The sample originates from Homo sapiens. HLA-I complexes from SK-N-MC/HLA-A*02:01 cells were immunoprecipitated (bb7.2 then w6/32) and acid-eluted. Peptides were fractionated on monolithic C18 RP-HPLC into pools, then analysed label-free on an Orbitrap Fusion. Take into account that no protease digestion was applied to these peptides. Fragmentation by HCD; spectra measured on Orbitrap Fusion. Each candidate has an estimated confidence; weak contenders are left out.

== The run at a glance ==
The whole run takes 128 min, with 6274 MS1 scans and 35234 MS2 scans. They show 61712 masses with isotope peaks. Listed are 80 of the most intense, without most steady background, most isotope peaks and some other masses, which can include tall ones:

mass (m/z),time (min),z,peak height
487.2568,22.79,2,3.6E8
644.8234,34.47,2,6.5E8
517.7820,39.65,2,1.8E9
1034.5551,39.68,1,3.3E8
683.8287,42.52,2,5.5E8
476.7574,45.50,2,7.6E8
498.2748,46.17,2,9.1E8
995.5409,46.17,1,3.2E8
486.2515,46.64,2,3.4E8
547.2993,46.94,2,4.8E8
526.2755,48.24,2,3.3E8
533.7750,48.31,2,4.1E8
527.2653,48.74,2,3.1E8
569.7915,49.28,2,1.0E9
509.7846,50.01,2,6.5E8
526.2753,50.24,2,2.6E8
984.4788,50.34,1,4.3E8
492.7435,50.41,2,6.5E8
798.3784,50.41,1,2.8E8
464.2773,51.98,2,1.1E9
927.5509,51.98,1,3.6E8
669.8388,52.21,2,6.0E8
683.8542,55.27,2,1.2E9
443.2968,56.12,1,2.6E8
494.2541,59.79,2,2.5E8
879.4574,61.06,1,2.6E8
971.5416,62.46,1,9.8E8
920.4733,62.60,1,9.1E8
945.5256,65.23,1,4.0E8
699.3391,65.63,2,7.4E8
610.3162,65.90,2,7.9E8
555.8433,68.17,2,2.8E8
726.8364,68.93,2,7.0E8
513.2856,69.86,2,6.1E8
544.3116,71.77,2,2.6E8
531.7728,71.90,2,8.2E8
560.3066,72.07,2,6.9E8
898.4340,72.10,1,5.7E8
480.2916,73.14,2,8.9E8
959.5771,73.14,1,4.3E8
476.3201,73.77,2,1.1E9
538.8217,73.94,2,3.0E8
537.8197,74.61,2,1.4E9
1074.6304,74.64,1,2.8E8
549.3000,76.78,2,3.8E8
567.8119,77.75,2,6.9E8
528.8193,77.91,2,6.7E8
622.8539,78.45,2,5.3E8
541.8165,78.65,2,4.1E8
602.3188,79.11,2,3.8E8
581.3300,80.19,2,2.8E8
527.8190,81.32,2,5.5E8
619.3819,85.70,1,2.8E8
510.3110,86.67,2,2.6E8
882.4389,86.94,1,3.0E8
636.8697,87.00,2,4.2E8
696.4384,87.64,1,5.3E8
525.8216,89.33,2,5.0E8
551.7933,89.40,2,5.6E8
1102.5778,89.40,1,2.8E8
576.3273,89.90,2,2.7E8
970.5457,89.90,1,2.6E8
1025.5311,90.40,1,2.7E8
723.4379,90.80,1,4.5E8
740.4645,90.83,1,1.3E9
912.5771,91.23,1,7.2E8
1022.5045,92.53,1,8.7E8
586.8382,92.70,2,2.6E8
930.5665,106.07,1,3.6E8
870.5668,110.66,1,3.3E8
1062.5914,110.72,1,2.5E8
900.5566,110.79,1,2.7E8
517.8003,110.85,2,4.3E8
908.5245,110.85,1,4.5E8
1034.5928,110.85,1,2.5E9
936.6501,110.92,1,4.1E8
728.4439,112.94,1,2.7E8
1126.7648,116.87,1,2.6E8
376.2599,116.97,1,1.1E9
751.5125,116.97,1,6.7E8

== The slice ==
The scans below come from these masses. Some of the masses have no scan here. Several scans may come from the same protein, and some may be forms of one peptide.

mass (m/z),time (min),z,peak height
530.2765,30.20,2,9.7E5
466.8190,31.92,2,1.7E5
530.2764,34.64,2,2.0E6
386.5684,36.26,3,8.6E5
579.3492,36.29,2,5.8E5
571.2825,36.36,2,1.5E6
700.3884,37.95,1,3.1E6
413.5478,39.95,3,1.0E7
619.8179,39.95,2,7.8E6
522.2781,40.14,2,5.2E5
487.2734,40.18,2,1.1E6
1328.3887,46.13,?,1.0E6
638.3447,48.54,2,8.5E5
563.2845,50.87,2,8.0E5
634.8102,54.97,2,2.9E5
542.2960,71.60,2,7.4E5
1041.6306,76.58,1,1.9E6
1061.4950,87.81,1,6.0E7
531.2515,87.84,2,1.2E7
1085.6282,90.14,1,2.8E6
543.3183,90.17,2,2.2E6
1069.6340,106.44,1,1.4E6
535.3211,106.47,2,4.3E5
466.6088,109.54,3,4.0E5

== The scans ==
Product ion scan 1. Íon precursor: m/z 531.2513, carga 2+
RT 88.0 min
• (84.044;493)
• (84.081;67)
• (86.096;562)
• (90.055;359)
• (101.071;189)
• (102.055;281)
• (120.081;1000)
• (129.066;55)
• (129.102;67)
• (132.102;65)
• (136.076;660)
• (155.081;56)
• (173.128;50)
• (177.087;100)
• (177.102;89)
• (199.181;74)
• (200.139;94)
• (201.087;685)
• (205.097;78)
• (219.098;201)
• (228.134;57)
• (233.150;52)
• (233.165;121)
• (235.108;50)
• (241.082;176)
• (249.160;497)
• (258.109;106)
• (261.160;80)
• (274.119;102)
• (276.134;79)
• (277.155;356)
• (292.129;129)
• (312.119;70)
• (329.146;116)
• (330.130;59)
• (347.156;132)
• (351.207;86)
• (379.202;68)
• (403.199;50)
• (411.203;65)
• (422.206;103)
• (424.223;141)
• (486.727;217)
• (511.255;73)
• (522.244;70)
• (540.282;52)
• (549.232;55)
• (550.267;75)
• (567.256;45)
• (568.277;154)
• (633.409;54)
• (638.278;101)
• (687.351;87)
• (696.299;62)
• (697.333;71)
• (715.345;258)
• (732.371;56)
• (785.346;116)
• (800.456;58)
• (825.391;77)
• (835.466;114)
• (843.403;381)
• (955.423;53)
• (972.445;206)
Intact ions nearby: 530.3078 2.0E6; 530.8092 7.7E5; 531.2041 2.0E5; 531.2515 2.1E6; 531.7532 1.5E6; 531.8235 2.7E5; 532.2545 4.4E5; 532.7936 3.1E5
Marked peaks: 90.055 y1, 219.098 y2, 347.156 y3, 638.278 y6, 785.346 y7, 277.155 b2, 424.223 b3, 511.255 b4, 568.277 b5, 715.345 b6, 843.403 b7, 972.445 b8, 201.087 y2-H2O, 329.146 y3-H2O, 330.130 y3-NH3, 550.267 b5-H2O, 697.333 b6-H2O, 825.391 b7-H2O, 955.423 b8-NH3, 249.160 a2, 540.282 a5, 687.351 a6, 522.244 p-H2O++, 177.102 internal GF-CO, 205.097 internal GF, 233.165 internal LF-CO, 235.108 internal FS, 258.109 internal QE, 261.160 internal LF, 274.119 internal FSG-H2O, 276.134 internal FQ, 292.129 internal FSG, 84.044 immonium E-H2O, 86.096 immonium L/I, 101.071 immonium Q, 102.055 immonium E, 120.081 immonium F, 136.076 immonium Y
Candidate sequences:
1. YLFSGFQEA (0.99)
Protein: LIM domain-containing protein ajuba (AJUBA, Q96IF1)

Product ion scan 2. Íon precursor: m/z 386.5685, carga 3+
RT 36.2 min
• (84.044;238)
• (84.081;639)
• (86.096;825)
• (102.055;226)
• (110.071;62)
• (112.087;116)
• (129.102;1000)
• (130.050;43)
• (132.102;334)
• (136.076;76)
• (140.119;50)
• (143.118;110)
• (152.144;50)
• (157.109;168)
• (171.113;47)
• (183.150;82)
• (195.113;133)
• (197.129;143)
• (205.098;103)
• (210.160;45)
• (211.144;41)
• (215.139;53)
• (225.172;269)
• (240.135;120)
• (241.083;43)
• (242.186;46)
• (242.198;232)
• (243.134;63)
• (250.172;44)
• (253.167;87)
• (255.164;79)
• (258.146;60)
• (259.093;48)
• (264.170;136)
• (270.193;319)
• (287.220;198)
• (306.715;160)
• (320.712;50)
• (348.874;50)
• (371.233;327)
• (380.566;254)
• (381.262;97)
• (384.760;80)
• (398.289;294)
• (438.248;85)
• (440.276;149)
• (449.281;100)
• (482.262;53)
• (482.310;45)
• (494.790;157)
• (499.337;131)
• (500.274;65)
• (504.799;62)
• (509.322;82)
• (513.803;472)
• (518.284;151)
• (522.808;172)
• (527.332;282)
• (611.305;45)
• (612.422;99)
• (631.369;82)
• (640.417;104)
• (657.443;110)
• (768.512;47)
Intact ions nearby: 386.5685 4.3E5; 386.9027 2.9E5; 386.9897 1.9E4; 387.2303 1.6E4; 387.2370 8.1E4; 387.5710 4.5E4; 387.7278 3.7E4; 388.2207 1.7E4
Marked peaks: 132.102 y1, 518.284 y4, 631.369 y5, 270.193 b2, 398.289 b3, 527.332 b4, 264.170 b4++, 640.417 b5, 320.712 b5++, 768.512 b6, 384.760 b6++, 449.281 b7++, 513.803 b8++, 243.134 y2-H2O, 500.274 y4-H2O, 253.167 b2-NH3, 381.262 b3-NH3, 509.322 b4-H2O, 255.164 b4-H2O++, 440.276 b7-H2O++, 504.799 b8-H2O++, 242.198 a2, 499.337 a4, 612.422 a5, 380.566 p-H2O+++, 240.135 internal KE-H2O, 241.083 internal EE-H2O, 242.186 internal LK, 258.146 internal KE, 259.093 internal EE, 371.233 internal LKE, 84.044 immonium E-H2O, 84.081 immonium K-NH3, 86.096 immonium L/I, 102.055 immonium E, 112.087 immonium R-NH3
Candidate sequences:
1. RLKEIKEEL (0.99)
Protein: Probable ATP-dependent RNA helicase DDX56 (DDX56, Q9NY93)

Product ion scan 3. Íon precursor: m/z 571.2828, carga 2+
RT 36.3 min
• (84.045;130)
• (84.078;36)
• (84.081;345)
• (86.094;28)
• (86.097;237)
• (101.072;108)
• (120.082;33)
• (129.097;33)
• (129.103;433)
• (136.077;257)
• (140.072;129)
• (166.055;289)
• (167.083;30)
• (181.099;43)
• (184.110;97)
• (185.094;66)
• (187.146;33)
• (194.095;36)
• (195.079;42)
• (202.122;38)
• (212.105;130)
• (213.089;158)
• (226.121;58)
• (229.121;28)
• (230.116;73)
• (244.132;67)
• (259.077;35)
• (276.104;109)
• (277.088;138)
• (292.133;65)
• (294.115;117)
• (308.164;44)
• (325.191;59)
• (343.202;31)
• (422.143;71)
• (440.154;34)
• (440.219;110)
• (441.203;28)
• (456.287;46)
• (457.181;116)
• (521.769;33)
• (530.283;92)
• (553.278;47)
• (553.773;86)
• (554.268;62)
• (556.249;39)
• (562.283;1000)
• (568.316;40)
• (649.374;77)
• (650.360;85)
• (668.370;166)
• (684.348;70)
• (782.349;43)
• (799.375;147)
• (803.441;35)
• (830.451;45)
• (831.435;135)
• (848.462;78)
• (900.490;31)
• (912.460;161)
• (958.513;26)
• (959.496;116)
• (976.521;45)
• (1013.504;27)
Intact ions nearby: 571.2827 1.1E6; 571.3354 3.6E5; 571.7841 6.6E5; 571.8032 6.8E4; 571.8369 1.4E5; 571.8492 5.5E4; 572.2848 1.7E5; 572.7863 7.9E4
Marked peaks: 166.055 y1, 294.115 y2, 457.181 y3, 556.249 y4, 684.348 y5, 799.375 y6, 912.460 y7, 1013.504 y8, 230.116 b2, 343.202 b3, 848.462 b7, 976.521 b8, 276.104 y2-H2O, 277.088 y2-NH3, 440.154 y3-NH3, 782.349 y6-NH3, 212.105 b2-H2O, 213.089 b2-NH3, 325.191 b3-H2O, 440.219 b4-H2O, 441.203 b4-NH3, 568.316 b5-H2O, 668.370 b6-NH3, 830.451 b7-H2O, 831.435 b7-NH3, 958.513 b8-H2O, 959.496 b8-NH3, 101.072 a1, 202.122 a2, 562.283 p-H2O++, 229.121 internal LD, 244.132 internal DK, 292.133 internal YQ, 456.287 internal LDKV, 84.045 immonium Q-NH3, 84.081 immonium K-NH3, 86.097 immonium L/I, 136.077 immonium Y
Candidate sequences:
1. QTLDKVYQM(+15.99) (0.99)
Protein: Caspase-8 (CASP8, Q14790)

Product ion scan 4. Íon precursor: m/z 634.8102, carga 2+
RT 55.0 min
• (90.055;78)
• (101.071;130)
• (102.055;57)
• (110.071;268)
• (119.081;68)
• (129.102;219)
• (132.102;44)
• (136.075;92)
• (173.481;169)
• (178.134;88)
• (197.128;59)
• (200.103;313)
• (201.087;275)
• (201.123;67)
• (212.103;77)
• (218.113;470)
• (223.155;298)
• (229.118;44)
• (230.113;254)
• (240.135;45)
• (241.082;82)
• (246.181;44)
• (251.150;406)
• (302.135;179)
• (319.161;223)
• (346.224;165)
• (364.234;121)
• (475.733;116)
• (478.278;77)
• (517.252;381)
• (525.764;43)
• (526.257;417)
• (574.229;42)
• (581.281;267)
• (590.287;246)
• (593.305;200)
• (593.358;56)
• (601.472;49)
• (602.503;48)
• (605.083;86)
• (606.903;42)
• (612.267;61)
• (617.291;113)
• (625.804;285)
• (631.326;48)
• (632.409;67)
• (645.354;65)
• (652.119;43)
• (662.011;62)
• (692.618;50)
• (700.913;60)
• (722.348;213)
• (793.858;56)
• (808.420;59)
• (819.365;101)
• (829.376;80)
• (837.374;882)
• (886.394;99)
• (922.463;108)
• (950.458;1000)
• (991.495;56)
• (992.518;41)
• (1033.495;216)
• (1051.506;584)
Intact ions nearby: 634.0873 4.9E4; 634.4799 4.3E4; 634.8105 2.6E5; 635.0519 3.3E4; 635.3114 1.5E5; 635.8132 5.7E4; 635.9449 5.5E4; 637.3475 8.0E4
Marked peaks: 90.055 y1, 218.113 y2, 319.161 y3, 251.150 b2, 364.234 b3, 478.278 b4, 593.305 b5, 722.348 b6, 837.374 b7, 950.458 b8, 475.733 b8++, 1051.506 b9, 526.257 b9++, 590.287 b10++, 200.103 y2-H2O, 201.087 y2-NH3, 302.135 y3-NH3, 346.224 b3-H2O, 819.365 b7-H2O, 1033.495 b9-H2O, 517.252 b9-H2O++, 581.281 b10-H2O++, 223.155 a2, 922.463 a8, 625.804 p-H2O++, 201.123 internal DL-CO, 212.103 internal TQ-H2O, 229.118 internal DL, 230.113 internal TQ, 101.071 immonium Q, 102.055 immonium E, 110.071 immonium H
Candidate sequences:
1. HLLNDEDLTQA (0.99)
Protein: Myosin phosphatase Rho-interacting protein (MPRIP, Q6WCQ1)

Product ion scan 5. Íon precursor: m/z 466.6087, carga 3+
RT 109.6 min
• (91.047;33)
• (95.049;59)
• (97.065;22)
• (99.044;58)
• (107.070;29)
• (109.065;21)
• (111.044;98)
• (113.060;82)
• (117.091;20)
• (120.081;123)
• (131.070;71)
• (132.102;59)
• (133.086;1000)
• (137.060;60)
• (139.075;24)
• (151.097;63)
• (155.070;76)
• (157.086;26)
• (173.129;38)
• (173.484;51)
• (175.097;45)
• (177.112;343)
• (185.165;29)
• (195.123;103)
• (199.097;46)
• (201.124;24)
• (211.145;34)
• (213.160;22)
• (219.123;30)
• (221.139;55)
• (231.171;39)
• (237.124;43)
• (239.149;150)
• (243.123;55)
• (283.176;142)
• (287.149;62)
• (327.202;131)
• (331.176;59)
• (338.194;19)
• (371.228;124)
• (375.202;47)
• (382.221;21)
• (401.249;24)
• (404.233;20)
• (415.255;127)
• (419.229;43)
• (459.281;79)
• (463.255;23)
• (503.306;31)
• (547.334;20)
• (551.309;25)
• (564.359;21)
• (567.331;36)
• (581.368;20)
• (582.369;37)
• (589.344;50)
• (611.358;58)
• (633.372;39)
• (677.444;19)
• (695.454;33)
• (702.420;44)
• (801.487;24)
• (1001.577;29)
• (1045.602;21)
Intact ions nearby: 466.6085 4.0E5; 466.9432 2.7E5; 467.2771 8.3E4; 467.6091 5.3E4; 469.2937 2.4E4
Marked peaks: nothing assigned
Candidate sequences: none found

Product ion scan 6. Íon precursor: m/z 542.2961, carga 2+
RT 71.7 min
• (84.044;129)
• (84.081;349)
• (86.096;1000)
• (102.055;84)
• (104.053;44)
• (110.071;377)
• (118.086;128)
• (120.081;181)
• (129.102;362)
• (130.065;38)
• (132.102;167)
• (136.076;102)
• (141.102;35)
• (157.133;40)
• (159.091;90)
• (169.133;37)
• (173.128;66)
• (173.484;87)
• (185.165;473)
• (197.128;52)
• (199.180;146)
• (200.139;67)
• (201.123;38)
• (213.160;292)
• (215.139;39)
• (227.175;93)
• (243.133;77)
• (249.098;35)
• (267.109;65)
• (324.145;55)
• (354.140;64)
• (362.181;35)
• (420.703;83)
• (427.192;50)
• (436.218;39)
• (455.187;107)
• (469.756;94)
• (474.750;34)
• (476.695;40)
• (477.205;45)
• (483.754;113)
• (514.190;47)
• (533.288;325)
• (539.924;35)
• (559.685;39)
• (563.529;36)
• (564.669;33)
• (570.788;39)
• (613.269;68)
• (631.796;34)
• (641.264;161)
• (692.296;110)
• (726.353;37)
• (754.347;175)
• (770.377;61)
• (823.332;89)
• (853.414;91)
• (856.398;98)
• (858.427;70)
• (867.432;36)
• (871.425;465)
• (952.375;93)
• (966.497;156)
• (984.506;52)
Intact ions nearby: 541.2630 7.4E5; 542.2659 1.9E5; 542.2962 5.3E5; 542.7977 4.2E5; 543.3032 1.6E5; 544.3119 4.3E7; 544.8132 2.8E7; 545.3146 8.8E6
Marked peaks: 118.086 y1, 770.377 y6, 871.425 y7, 436.218 y7++, 984.506 y8, 213.160 b2, 853.414 b7, 966.497 b8, 483.754 b8++, 474.750 b8-H2O++, 185.165 a2, 533.288 p-H2O++, 197.128 internal LT-H2O, 215.139 internal LT, 249.098 internal EH-H2O, 267.109 internal EH, 324.145 internal HW, 354.140 internal SEH, 455.187 internal TSEH, 84.044 immonium E-H2O, 86.096 immonium L/I, 102.055 immonium E, 110.071 immonium H, 159.091 immonium W
Candidate sequences:
1. VLTSEHWLV (0.90)
2. TSEHWLVLV (0.10)
The fragments do not clearly separate these candidates.
Protein: Galactose-1-phosphate uridylyltransferase (GALT, P07902)

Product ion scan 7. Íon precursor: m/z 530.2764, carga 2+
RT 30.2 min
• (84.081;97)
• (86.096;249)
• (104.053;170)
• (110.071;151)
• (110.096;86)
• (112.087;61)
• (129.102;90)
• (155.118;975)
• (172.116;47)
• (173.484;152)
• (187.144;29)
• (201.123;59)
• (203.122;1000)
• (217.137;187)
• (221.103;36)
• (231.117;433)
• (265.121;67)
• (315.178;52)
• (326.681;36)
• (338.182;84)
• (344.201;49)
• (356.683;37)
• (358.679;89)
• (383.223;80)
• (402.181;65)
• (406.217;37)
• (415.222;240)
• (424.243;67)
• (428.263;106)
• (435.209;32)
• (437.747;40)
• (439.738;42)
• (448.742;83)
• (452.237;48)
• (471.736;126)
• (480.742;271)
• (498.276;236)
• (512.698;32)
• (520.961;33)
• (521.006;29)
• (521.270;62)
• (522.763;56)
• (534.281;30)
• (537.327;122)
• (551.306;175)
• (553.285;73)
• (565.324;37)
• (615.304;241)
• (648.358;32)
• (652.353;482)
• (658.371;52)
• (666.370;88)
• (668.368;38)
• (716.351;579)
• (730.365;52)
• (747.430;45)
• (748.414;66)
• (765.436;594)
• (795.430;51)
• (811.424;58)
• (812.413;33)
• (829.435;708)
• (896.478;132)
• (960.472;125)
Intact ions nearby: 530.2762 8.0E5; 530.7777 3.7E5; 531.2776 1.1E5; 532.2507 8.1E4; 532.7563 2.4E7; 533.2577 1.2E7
Marked peaks: 265.121 y2, 402.181 y3, 615.304 y5, 716.351 y6, 358.679 y6++, 829.435 y7, 415.222 y7++, 960.472 y8, 480.742 y8++, 231.117 b2, 344.201 b3, 658.371 b6, 795.430 b7, 471.736 b8++, 201.123 y2-CH4SO, 338.182 y3-CH4SO, 551.306 y5-CH4SO, 652.353 y6-CH4SO, 326.681 y6-CH4SO++, 765.436 y7-CH4SO, 811.424 y7-H2O, 812.413 y7-NH3, 383.223 y7-CH4SO++, 406.217 y7-H2O++, 896.478 y8-CH4SO, 448.742 y8-CH4SO++, 203.122 a2, 498.276 p-CH4SO++, 521.270 p-H2O++, 315.178 internal TGR, 428.263 internal LTGR, 452.237 internal TGRH, 86.096 immonium L/I, 104.053 immonium M, 110.071 immonium H, 112.087 immonium R-NH3
Candidate sequences:
1. VMLTGRHM(+15.99)V (0.99)
Protein: Protein yippee-like 5 (YPEL5, P62699)

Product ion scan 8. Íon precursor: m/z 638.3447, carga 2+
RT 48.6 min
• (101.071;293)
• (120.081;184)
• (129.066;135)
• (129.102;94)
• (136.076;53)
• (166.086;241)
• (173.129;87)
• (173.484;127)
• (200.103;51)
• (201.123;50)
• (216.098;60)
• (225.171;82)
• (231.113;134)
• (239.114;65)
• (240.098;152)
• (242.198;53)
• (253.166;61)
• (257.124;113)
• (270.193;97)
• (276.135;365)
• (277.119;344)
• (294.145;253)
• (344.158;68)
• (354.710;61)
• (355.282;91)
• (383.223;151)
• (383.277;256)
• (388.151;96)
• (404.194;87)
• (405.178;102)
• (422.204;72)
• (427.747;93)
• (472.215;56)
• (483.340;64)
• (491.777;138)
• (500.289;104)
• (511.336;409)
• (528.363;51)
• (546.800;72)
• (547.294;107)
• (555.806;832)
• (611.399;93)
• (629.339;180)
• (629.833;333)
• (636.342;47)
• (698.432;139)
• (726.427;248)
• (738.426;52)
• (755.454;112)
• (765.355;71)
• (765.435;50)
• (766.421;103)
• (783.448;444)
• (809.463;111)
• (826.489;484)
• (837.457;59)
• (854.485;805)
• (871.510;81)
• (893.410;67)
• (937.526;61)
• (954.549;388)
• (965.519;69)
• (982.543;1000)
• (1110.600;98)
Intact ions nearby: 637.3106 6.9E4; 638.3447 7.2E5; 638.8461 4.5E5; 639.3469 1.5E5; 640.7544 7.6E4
Marked peaks: 166.086 y1, 294.145 y2, 422.204 y3, 765.355 y7, 893.410 y8, 270.193 b2, 383.277 b3, 511.336 b4, 726.427 b6, 783.448 b7, 854.485 b8, 427.747 b8++, 982.543 b9, 491.777 b9++, 1110.600 b10, 555.806 b10++, 276.135 y2-H2O, 277.119 y2-NH3, 404.194 y3-H2O, 405.178 y3-NH3, 253.166 b2-NH3, 354.710 b6-H2O++, 765.435 b7-H2O, 766.421 b7-NH3, 383.223 b7-H2O++, 837.457 b8-NH3, 965.519 b9-NH3, 546.800 b10-H2O++, 547.294 b10-NH3++, 242.198 a2, 355.282 a3, 483.340 a4, 698.432 a6, 755.454 a7, 826.489 a8, 954.549 a9, 629.339 p-H2O++, 629.833 p-NH3++, 129.066 internal GA, 200.103 internal AQ, 216.098 internal QS, 257.124 internal QQ, 344.158 internal QQS, 101.071 immonium Q, 120.081 immonium F
Candidate sequences:
1. RLLQQSGAQQF (0.99)
Protein: UAP56-interacting factor (FYTTD1, Q96QD9)

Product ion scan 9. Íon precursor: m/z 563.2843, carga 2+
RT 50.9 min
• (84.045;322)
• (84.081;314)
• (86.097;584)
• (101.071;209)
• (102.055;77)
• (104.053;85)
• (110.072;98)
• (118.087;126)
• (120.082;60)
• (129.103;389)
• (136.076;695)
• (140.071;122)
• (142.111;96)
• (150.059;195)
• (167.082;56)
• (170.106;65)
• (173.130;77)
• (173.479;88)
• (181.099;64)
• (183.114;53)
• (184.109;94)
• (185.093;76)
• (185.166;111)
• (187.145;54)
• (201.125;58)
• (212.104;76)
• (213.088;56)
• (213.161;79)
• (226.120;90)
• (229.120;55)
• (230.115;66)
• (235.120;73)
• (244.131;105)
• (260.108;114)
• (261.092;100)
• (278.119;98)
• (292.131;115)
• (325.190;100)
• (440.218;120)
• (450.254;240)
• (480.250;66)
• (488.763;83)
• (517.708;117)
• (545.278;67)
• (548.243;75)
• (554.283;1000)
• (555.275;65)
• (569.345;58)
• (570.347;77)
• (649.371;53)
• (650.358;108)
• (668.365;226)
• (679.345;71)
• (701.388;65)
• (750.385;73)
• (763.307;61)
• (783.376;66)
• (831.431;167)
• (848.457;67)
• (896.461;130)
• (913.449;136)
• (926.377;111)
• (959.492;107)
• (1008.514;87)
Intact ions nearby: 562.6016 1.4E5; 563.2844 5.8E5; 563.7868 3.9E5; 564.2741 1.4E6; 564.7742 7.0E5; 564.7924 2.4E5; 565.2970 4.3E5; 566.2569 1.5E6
Against scan 3, this peptide measures about 16.00 Da lighter. Recurring here: that scan's b2 and b7. Moved by the same mass: scan 3's y1 to 150.059, y2 to 278.119, y6 to 783.376, y7 to 896.461.
Marked peaks: 150.059 y1, 278.119 y2, 783.376 y6, 896.461 y7, 230.115 b2, 848.457 b7, 488.763 b8++, 260.108 y2-H2O, 261.092 y2-NH3, 212.104 b2-H2O, 213.088 b2-NH3, 325.190 b3-H2O, 440.218 b4-H2O, 668.365 b6-NH3, 831.431 b7-NH3, 959.492 b8-NH3, 480.250 b8-NH3++, 101.071 a1, 554.283 p-H2O++, 201.125 internal LD-CO, 229.120 internal LD, 244.131 internal DK, 292.131 internal YQ, 84.045 immonium Q-NH3, 84.081 immonium K-NH3, 86.097 immonium L/I, 104.053 immonium M, 136.076 immonium Y
Candidate sequences:
1. QTLDKVYQM (0.98)
Protein: Caspase-8 (CASP8, Q14790)

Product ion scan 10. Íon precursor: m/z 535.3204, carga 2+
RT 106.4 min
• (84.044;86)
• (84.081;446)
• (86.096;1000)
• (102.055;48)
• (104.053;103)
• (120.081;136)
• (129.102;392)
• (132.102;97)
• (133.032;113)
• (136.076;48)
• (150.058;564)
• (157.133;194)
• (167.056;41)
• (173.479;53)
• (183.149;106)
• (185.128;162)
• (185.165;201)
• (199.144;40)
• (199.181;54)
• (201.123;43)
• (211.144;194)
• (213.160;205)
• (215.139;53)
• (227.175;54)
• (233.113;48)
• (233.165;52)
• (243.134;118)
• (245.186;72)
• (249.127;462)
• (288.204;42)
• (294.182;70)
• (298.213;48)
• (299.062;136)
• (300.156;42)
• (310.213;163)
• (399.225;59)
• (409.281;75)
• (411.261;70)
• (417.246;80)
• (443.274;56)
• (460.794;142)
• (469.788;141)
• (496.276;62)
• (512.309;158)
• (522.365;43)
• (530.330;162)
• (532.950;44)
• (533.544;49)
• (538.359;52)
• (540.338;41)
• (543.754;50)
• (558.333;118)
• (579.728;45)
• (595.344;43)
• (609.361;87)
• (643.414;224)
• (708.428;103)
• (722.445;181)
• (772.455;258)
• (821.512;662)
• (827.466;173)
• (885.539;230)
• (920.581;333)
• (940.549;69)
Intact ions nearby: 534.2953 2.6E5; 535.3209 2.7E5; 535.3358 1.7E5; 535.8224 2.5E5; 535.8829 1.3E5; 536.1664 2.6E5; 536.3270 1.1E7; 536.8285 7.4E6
Marked peaks: 150.058 y1, 249.127 y2, 558.333 y5, 213.160 b2, 512.309 b5, 609.361 b6, 722.445 b7, 821.512 b8, 920.581 b9, 185.165 a2, 183.149 internal PL-CO, 199.144 internal VV, 199.181 internal LL-CO, 211.144 internal PL, 227.175 internal LL, 300.156 internal LGE, 310.213 internal PLV, 409.281 internal PLVV, 84.044 immonium E-H2O, 86.096 immonium L/I, 102.055 immonium E, 104.053 immonium M
Candidate sequences:
1. VLLGEPLVVM (0.99)
Protein: Protein DENND6A (DENND6A, Q8IWF6)
Probably mixed in: ALLELLERL [z=2] - 132.102 y1, 185.128 b2, 288.204 y2, 298.213 b3, 417.246 y3, 530.330 y4, 540.338 b5, 643.414 y5, 772.455 y6, 885.539 y7

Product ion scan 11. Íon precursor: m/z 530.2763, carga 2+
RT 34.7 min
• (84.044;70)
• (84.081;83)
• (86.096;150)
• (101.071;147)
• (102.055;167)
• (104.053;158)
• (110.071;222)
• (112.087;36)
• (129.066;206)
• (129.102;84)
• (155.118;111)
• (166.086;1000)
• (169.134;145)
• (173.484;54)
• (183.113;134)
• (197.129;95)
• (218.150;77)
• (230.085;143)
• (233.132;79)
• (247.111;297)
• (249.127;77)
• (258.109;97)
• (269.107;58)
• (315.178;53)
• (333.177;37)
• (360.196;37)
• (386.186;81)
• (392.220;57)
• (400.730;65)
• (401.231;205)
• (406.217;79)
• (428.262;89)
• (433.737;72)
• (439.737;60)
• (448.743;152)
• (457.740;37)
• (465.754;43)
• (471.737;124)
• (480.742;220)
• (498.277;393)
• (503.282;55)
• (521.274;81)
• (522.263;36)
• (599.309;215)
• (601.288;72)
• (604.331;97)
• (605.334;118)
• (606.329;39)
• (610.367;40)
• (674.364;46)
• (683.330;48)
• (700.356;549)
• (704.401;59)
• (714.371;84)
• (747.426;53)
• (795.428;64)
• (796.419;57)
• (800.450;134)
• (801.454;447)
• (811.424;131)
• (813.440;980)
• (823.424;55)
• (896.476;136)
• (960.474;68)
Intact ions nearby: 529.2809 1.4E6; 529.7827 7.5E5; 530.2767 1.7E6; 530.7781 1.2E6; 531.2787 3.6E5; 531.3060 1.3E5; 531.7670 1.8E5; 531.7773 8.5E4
The same precursor as scan 7, but 4 min later. A modification may sit on another residue here, which would move the fragments between the two sites. Recurring here: that scan's b8++, y8 and y8++.
Marked peaks: 249.127 y2, 386.186 y3, 599.309 y5, 700.356 y6, 813.440 y7, 960.474 y8, 480.742 y8++, 247.111 b2, 360.196 b3, 674.364 b6, 811.424 b7, 406.217 b7++, 471.737 b8++, 683.330 y6-NH3, 795.428 y7-H2O, 796.419 y7-NH3, 896.476 y8-CH4SO, 448.743 y8-CH4SO++, 183.113 b2-CH4SO, 610.367 b6-CH4SO, 747.426 b7-CH4SO, 498.277 p-CH4SO++, 521.274 p-H2O++, 269.107 internal HM, 315.178 internal TGR, 428.262 internal LTGR, 86.096 immonium L/I, 104.053 immonium M, 110.071 immonium H, 112.087 immonium R-NH3
Candidate sequences:
1. VM(+15.99)LTGRHMV (0.99)
Protein: Protein yippee-like 5 (YPEL5, P62699)

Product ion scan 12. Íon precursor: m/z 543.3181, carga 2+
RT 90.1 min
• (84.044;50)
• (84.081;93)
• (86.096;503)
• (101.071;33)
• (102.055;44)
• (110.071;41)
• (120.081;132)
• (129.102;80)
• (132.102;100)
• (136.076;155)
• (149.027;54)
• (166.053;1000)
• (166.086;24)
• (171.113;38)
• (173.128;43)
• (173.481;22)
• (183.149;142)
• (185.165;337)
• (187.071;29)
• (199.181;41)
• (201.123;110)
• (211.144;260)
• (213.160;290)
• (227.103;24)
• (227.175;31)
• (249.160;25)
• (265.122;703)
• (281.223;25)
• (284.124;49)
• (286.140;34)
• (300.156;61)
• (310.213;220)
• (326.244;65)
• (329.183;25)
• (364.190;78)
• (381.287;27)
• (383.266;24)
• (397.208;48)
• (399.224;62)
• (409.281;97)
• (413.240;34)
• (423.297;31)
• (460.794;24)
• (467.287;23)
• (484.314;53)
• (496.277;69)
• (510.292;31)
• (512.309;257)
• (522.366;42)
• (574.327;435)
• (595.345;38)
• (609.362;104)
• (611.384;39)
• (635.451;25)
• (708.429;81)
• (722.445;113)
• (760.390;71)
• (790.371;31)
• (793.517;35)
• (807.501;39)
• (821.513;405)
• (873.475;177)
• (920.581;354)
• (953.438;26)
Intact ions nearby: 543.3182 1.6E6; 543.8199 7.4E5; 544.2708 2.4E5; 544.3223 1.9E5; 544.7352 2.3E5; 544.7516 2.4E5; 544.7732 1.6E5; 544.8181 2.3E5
Relative to scan 10, this peptide measures about 16.00 Da heavier. The peaks in common include scan 10's b2, b5, b6, b7, b8 and b9. Shifted by that mass: scan 10's y1 to 166.053, y2 to 265.122, y5 to 574.327.
Marked peaks: 166.053 y1, 265.122 y2, 364.190 y3, 574.327 y5, 760.390 y7, 873.475 y8, 213.160 b2, 326.244 b3, 383.266 b4, 512.309 b5, 609.362 b6, 722.445 b7, 821.513 b8, 920.581 b9, 201.123 y2-CH4SO, 185.165 a2, 484.314 a5, 793.517 a8, 171.113 internal LG, 183.149 internal PL-CO, 187.071 internal GE, 199.181 internal LL-CO, 211.144 internal PL, 227.103 internal EP, 227.175 internal LL, 284.124 internal GEP, 300.156 internal LGE, 310.213 internal PLV, 397.208 internal LGEP, 409.281 internal PLVV, 413.240 internal LLGE, 84.044 immonium E-H2O, 86.096 immonium L/I, 102.055 immonium E
Candidate sequences:
1. VLLGEPLVVM(+15.99) (0.99)
Protein: Protein DENND6A (DENND6A, Q8IWF6)

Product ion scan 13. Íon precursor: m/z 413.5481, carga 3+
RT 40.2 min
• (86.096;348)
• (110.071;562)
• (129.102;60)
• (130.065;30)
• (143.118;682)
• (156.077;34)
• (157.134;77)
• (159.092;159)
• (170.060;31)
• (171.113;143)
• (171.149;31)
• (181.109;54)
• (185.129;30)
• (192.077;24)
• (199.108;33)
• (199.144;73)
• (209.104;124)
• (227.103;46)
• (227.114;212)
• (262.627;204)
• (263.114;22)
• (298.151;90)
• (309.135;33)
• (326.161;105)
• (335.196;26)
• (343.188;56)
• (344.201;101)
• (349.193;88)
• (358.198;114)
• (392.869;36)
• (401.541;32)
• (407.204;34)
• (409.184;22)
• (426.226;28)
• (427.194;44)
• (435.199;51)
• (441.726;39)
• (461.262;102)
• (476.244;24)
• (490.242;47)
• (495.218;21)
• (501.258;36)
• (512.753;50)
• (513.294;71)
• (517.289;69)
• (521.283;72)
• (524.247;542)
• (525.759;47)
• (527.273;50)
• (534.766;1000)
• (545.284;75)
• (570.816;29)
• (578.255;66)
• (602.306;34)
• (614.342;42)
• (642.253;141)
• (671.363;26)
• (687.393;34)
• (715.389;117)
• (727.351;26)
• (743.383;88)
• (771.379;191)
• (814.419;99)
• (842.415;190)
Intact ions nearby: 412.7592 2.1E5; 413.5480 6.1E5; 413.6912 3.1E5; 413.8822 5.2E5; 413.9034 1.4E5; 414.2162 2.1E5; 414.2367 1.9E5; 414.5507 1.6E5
Marked peaks: 227.114 y2, 298.151 y3, 427.194 y4, 524.247 y5, 262.627 y5++, 441.726 y8++, 534.766 y9++, 171.113 b2, 513.294 b4, 614.342 b5, 715.389 b6, 358.198 b6++, 209.104 y2-H2O, 409.184 y4-H2O, 525.759 y9-H2O++, 349.193 b6-H2O++, 143.118 a2, 687.393 a6, 199.108 internal TP, 227.103 internal PE, 343.188 internal WR, 435.199 internal PEAH, 545.284 internal WRTT, 86.096 immonium L/I, 110.071 immonium H, 159.092 immonium W
Candidate sequences:
1. GLWRTTPEAHA (0.99)
Protein: Metal cation symporter ZIP14 (SLC39A14, Q15043)

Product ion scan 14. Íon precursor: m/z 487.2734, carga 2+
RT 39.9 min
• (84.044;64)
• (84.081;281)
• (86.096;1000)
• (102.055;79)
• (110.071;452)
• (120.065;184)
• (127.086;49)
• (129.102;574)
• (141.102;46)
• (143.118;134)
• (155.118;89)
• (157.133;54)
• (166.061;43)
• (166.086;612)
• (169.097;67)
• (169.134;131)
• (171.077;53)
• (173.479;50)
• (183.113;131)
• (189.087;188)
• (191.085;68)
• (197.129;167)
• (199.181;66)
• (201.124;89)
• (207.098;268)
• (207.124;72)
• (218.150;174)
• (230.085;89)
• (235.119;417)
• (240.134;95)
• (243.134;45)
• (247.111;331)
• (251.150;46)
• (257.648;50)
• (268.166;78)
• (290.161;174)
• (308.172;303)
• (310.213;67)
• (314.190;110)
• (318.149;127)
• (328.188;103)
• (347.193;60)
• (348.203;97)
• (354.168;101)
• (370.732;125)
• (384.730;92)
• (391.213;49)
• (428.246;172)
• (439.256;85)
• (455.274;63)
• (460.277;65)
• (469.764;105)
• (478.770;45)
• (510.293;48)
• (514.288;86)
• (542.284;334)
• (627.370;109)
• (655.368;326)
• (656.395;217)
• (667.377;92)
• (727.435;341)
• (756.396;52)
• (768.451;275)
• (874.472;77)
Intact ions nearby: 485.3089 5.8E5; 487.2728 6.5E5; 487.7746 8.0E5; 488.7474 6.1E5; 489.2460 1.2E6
Marked peaks: 218.150 y2, 347.193 y3, 460.277 y4, 656.395 y6, 727.435 y7, 874.472 y8, 247.111 b2, 318.149 b3, 756.396 b7, 201.124 y2-NH3, 183.113 b2-CH4SO, 455.274 p-CH4SO++, 268.166 internal APV, 310.213 internal PVL, 439.256 internal PVLE, 84.044 immonium E-H2O, 84.081 immonium K-NH3, 86.096 immonium L/I, 102.055 immonium E
Candidate sequences:
1. VM(+15.99)APVLEKA (0.99)
Protein: Pleckstrin homology domain-containing family G member 5 (PLEKHG5, O94827)
Probably mixed in: GLHPHLIST [z=2] - 120.065 y1, 207.098 y2, 308.172 b3, 542.284 b5, 655.368 b6, 667.377 y6, 768.451 b7

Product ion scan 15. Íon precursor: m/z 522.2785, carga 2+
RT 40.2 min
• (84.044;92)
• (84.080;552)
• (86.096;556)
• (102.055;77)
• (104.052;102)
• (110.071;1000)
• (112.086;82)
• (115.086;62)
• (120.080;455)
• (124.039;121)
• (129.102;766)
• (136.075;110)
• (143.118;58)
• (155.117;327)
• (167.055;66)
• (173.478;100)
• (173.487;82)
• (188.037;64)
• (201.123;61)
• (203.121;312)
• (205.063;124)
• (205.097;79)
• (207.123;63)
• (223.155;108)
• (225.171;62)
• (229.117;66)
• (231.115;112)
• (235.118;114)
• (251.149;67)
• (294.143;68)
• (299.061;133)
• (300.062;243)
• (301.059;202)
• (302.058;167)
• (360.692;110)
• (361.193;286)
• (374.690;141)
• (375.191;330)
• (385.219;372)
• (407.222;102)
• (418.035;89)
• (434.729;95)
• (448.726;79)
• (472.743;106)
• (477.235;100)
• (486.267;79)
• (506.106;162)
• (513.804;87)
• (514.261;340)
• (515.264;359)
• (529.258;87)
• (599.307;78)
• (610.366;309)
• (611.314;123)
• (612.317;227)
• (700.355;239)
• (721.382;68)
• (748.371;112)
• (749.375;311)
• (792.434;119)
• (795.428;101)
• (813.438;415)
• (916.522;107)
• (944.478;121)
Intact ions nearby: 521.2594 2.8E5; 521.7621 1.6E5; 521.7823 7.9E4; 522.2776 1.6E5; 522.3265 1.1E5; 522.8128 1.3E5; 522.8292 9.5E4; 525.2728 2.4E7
Against scan 11, the neutral mass is about 16.00 Da lighter. The peaks in common include that scan's y5, y6 and y7. Shifted by that mass, divided by the ion's charge: scan 11's b2 to 231.115, b7 to 795.428, y8 to 944.478, y8++ to 472.743.
Marked peaks: 599.307 y5, 700.355 y6, 813.438 y7, 407.222 y7++, 944.478 y8, 472.743 y8++, 231.115 b2, 795.428 b7, 203.121 a2, 86.096 immonium L/I, 104.052 immonium M, 110.071 immonium H, 112.086 immonium R-NH3
Candidate sequences:
1. VMLTGRHMV (0.99)
Protein: Protein yippee-like 5 (YPEL5, P62699)
Probably mixed in: RLDEPHFGA [z=2] - 294.143 y3, 385.219 b3, 514.261 b4, 611.314 b5, 748.371 b6

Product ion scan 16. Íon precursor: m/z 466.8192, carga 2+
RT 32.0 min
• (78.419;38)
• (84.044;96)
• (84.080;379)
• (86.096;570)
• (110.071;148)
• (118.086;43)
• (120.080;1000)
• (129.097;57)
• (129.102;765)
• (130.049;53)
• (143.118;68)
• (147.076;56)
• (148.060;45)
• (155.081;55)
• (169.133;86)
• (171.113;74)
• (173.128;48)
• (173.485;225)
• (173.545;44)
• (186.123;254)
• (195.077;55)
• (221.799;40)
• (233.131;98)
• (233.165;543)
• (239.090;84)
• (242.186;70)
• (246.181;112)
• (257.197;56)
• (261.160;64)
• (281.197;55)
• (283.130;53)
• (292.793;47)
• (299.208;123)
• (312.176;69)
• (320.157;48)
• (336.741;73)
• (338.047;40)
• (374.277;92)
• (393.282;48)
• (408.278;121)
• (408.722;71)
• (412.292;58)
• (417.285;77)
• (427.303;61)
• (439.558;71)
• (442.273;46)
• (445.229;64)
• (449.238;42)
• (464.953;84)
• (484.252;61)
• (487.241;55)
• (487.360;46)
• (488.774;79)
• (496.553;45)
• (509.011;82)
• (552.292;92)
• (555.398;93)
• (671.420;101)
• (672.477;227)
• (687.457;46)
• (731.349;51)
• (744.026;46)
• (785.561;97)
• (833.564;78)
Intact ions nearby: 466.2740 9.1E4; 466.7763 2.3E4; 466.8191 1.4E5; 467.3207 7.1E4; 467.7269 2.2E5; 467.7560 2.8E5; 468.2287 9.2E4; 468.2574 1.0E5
Marked peaks: 118.086 y1, 246.181 y2, 374.277 y3, 672.477 y6, 336.741 y6++, 785.561 y7, 393.282 y7++, 261.160 b2, 687.457 b6, 408.278 b7++, 233.165 a2, 299.208 internal AVK, 412.292 internal LAVK, 427.303 internal AVKK, 84.080 immonium K-NH3, 86.096 immonium L/I, 120.080 immonium F
Candidate sequences:
1. FLAVKKKV (0.75)
Protein: Olfactory receptor 13C8 (OR13C8, Q8NGS7), if the peptide is right

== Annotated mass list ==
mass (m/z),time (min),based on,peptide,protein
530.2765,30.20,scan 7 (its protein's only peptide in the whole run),VMLTGRHM(+15.99)V,YPEL5 (rests on one peptide)
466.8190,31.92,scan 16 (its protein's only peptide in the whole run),FLAVKKKV (uncertain),"OR13C8, if the peptide is right (rests on one peptide)"
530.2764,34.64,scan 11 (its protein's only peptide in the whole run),VM(+15.99)LTGRHMV,YPEL5 (rests on one peptide)
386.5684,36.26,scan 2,RLKEIKEEL,DDX56
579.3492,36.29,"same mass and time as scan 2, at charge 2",RLKEIKEEL,DDX56
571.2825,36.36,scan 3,QTLDKVYQM(+15.99),CASP8
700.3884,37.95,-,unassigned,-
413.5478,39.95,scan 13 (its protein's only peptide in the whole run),GLWRTTPEAHA,SLC39A14 (rests on one peptide)
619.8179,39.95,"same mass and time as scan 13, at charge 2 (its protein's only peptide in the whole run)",GLWRTTPEAHA,SLC39A14 (rests on one peptide)
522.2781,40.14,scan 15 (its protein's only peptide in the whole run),VMLTGRHMV,YPEL5 (rests on one peptide)
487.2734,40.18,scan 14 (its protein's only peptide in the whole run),VM(+15.99)APVLEKA,PLEKHG5 (rests on one peptide)
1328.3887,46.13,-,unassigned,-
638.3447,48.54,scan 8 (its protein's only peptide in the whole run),RLLQQSGAQQF,FYTTD1 (rests on one peptide)
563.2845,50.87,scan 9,QTLDKVYQM,CASP8
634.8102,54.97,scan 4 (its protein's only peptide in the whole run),HLLNDEDLTQA,MPRIP (rests on one peptide)
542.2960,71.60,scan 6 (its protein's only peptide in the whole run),VLTSEHWLV,GALT (rests on one peptide)
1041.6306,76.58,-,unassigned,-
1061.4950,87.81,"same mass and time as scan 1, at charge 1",YLFSGFQEA,AJUBA
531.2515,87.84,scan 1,YLFSGFQEA,AJUBA
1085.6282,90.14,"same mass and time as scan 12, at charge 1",VLLGEPLVVM(+15.99),DENND6A
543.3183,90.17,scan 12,VLLGEPLVVM(+15.99),DENND6A
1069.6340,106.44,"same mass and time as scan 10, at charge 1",VLLGEPLVVM,DENND6A
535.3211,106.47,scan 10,VLLGEPLVVM,DENND6A
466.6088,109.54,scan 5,unassigned,-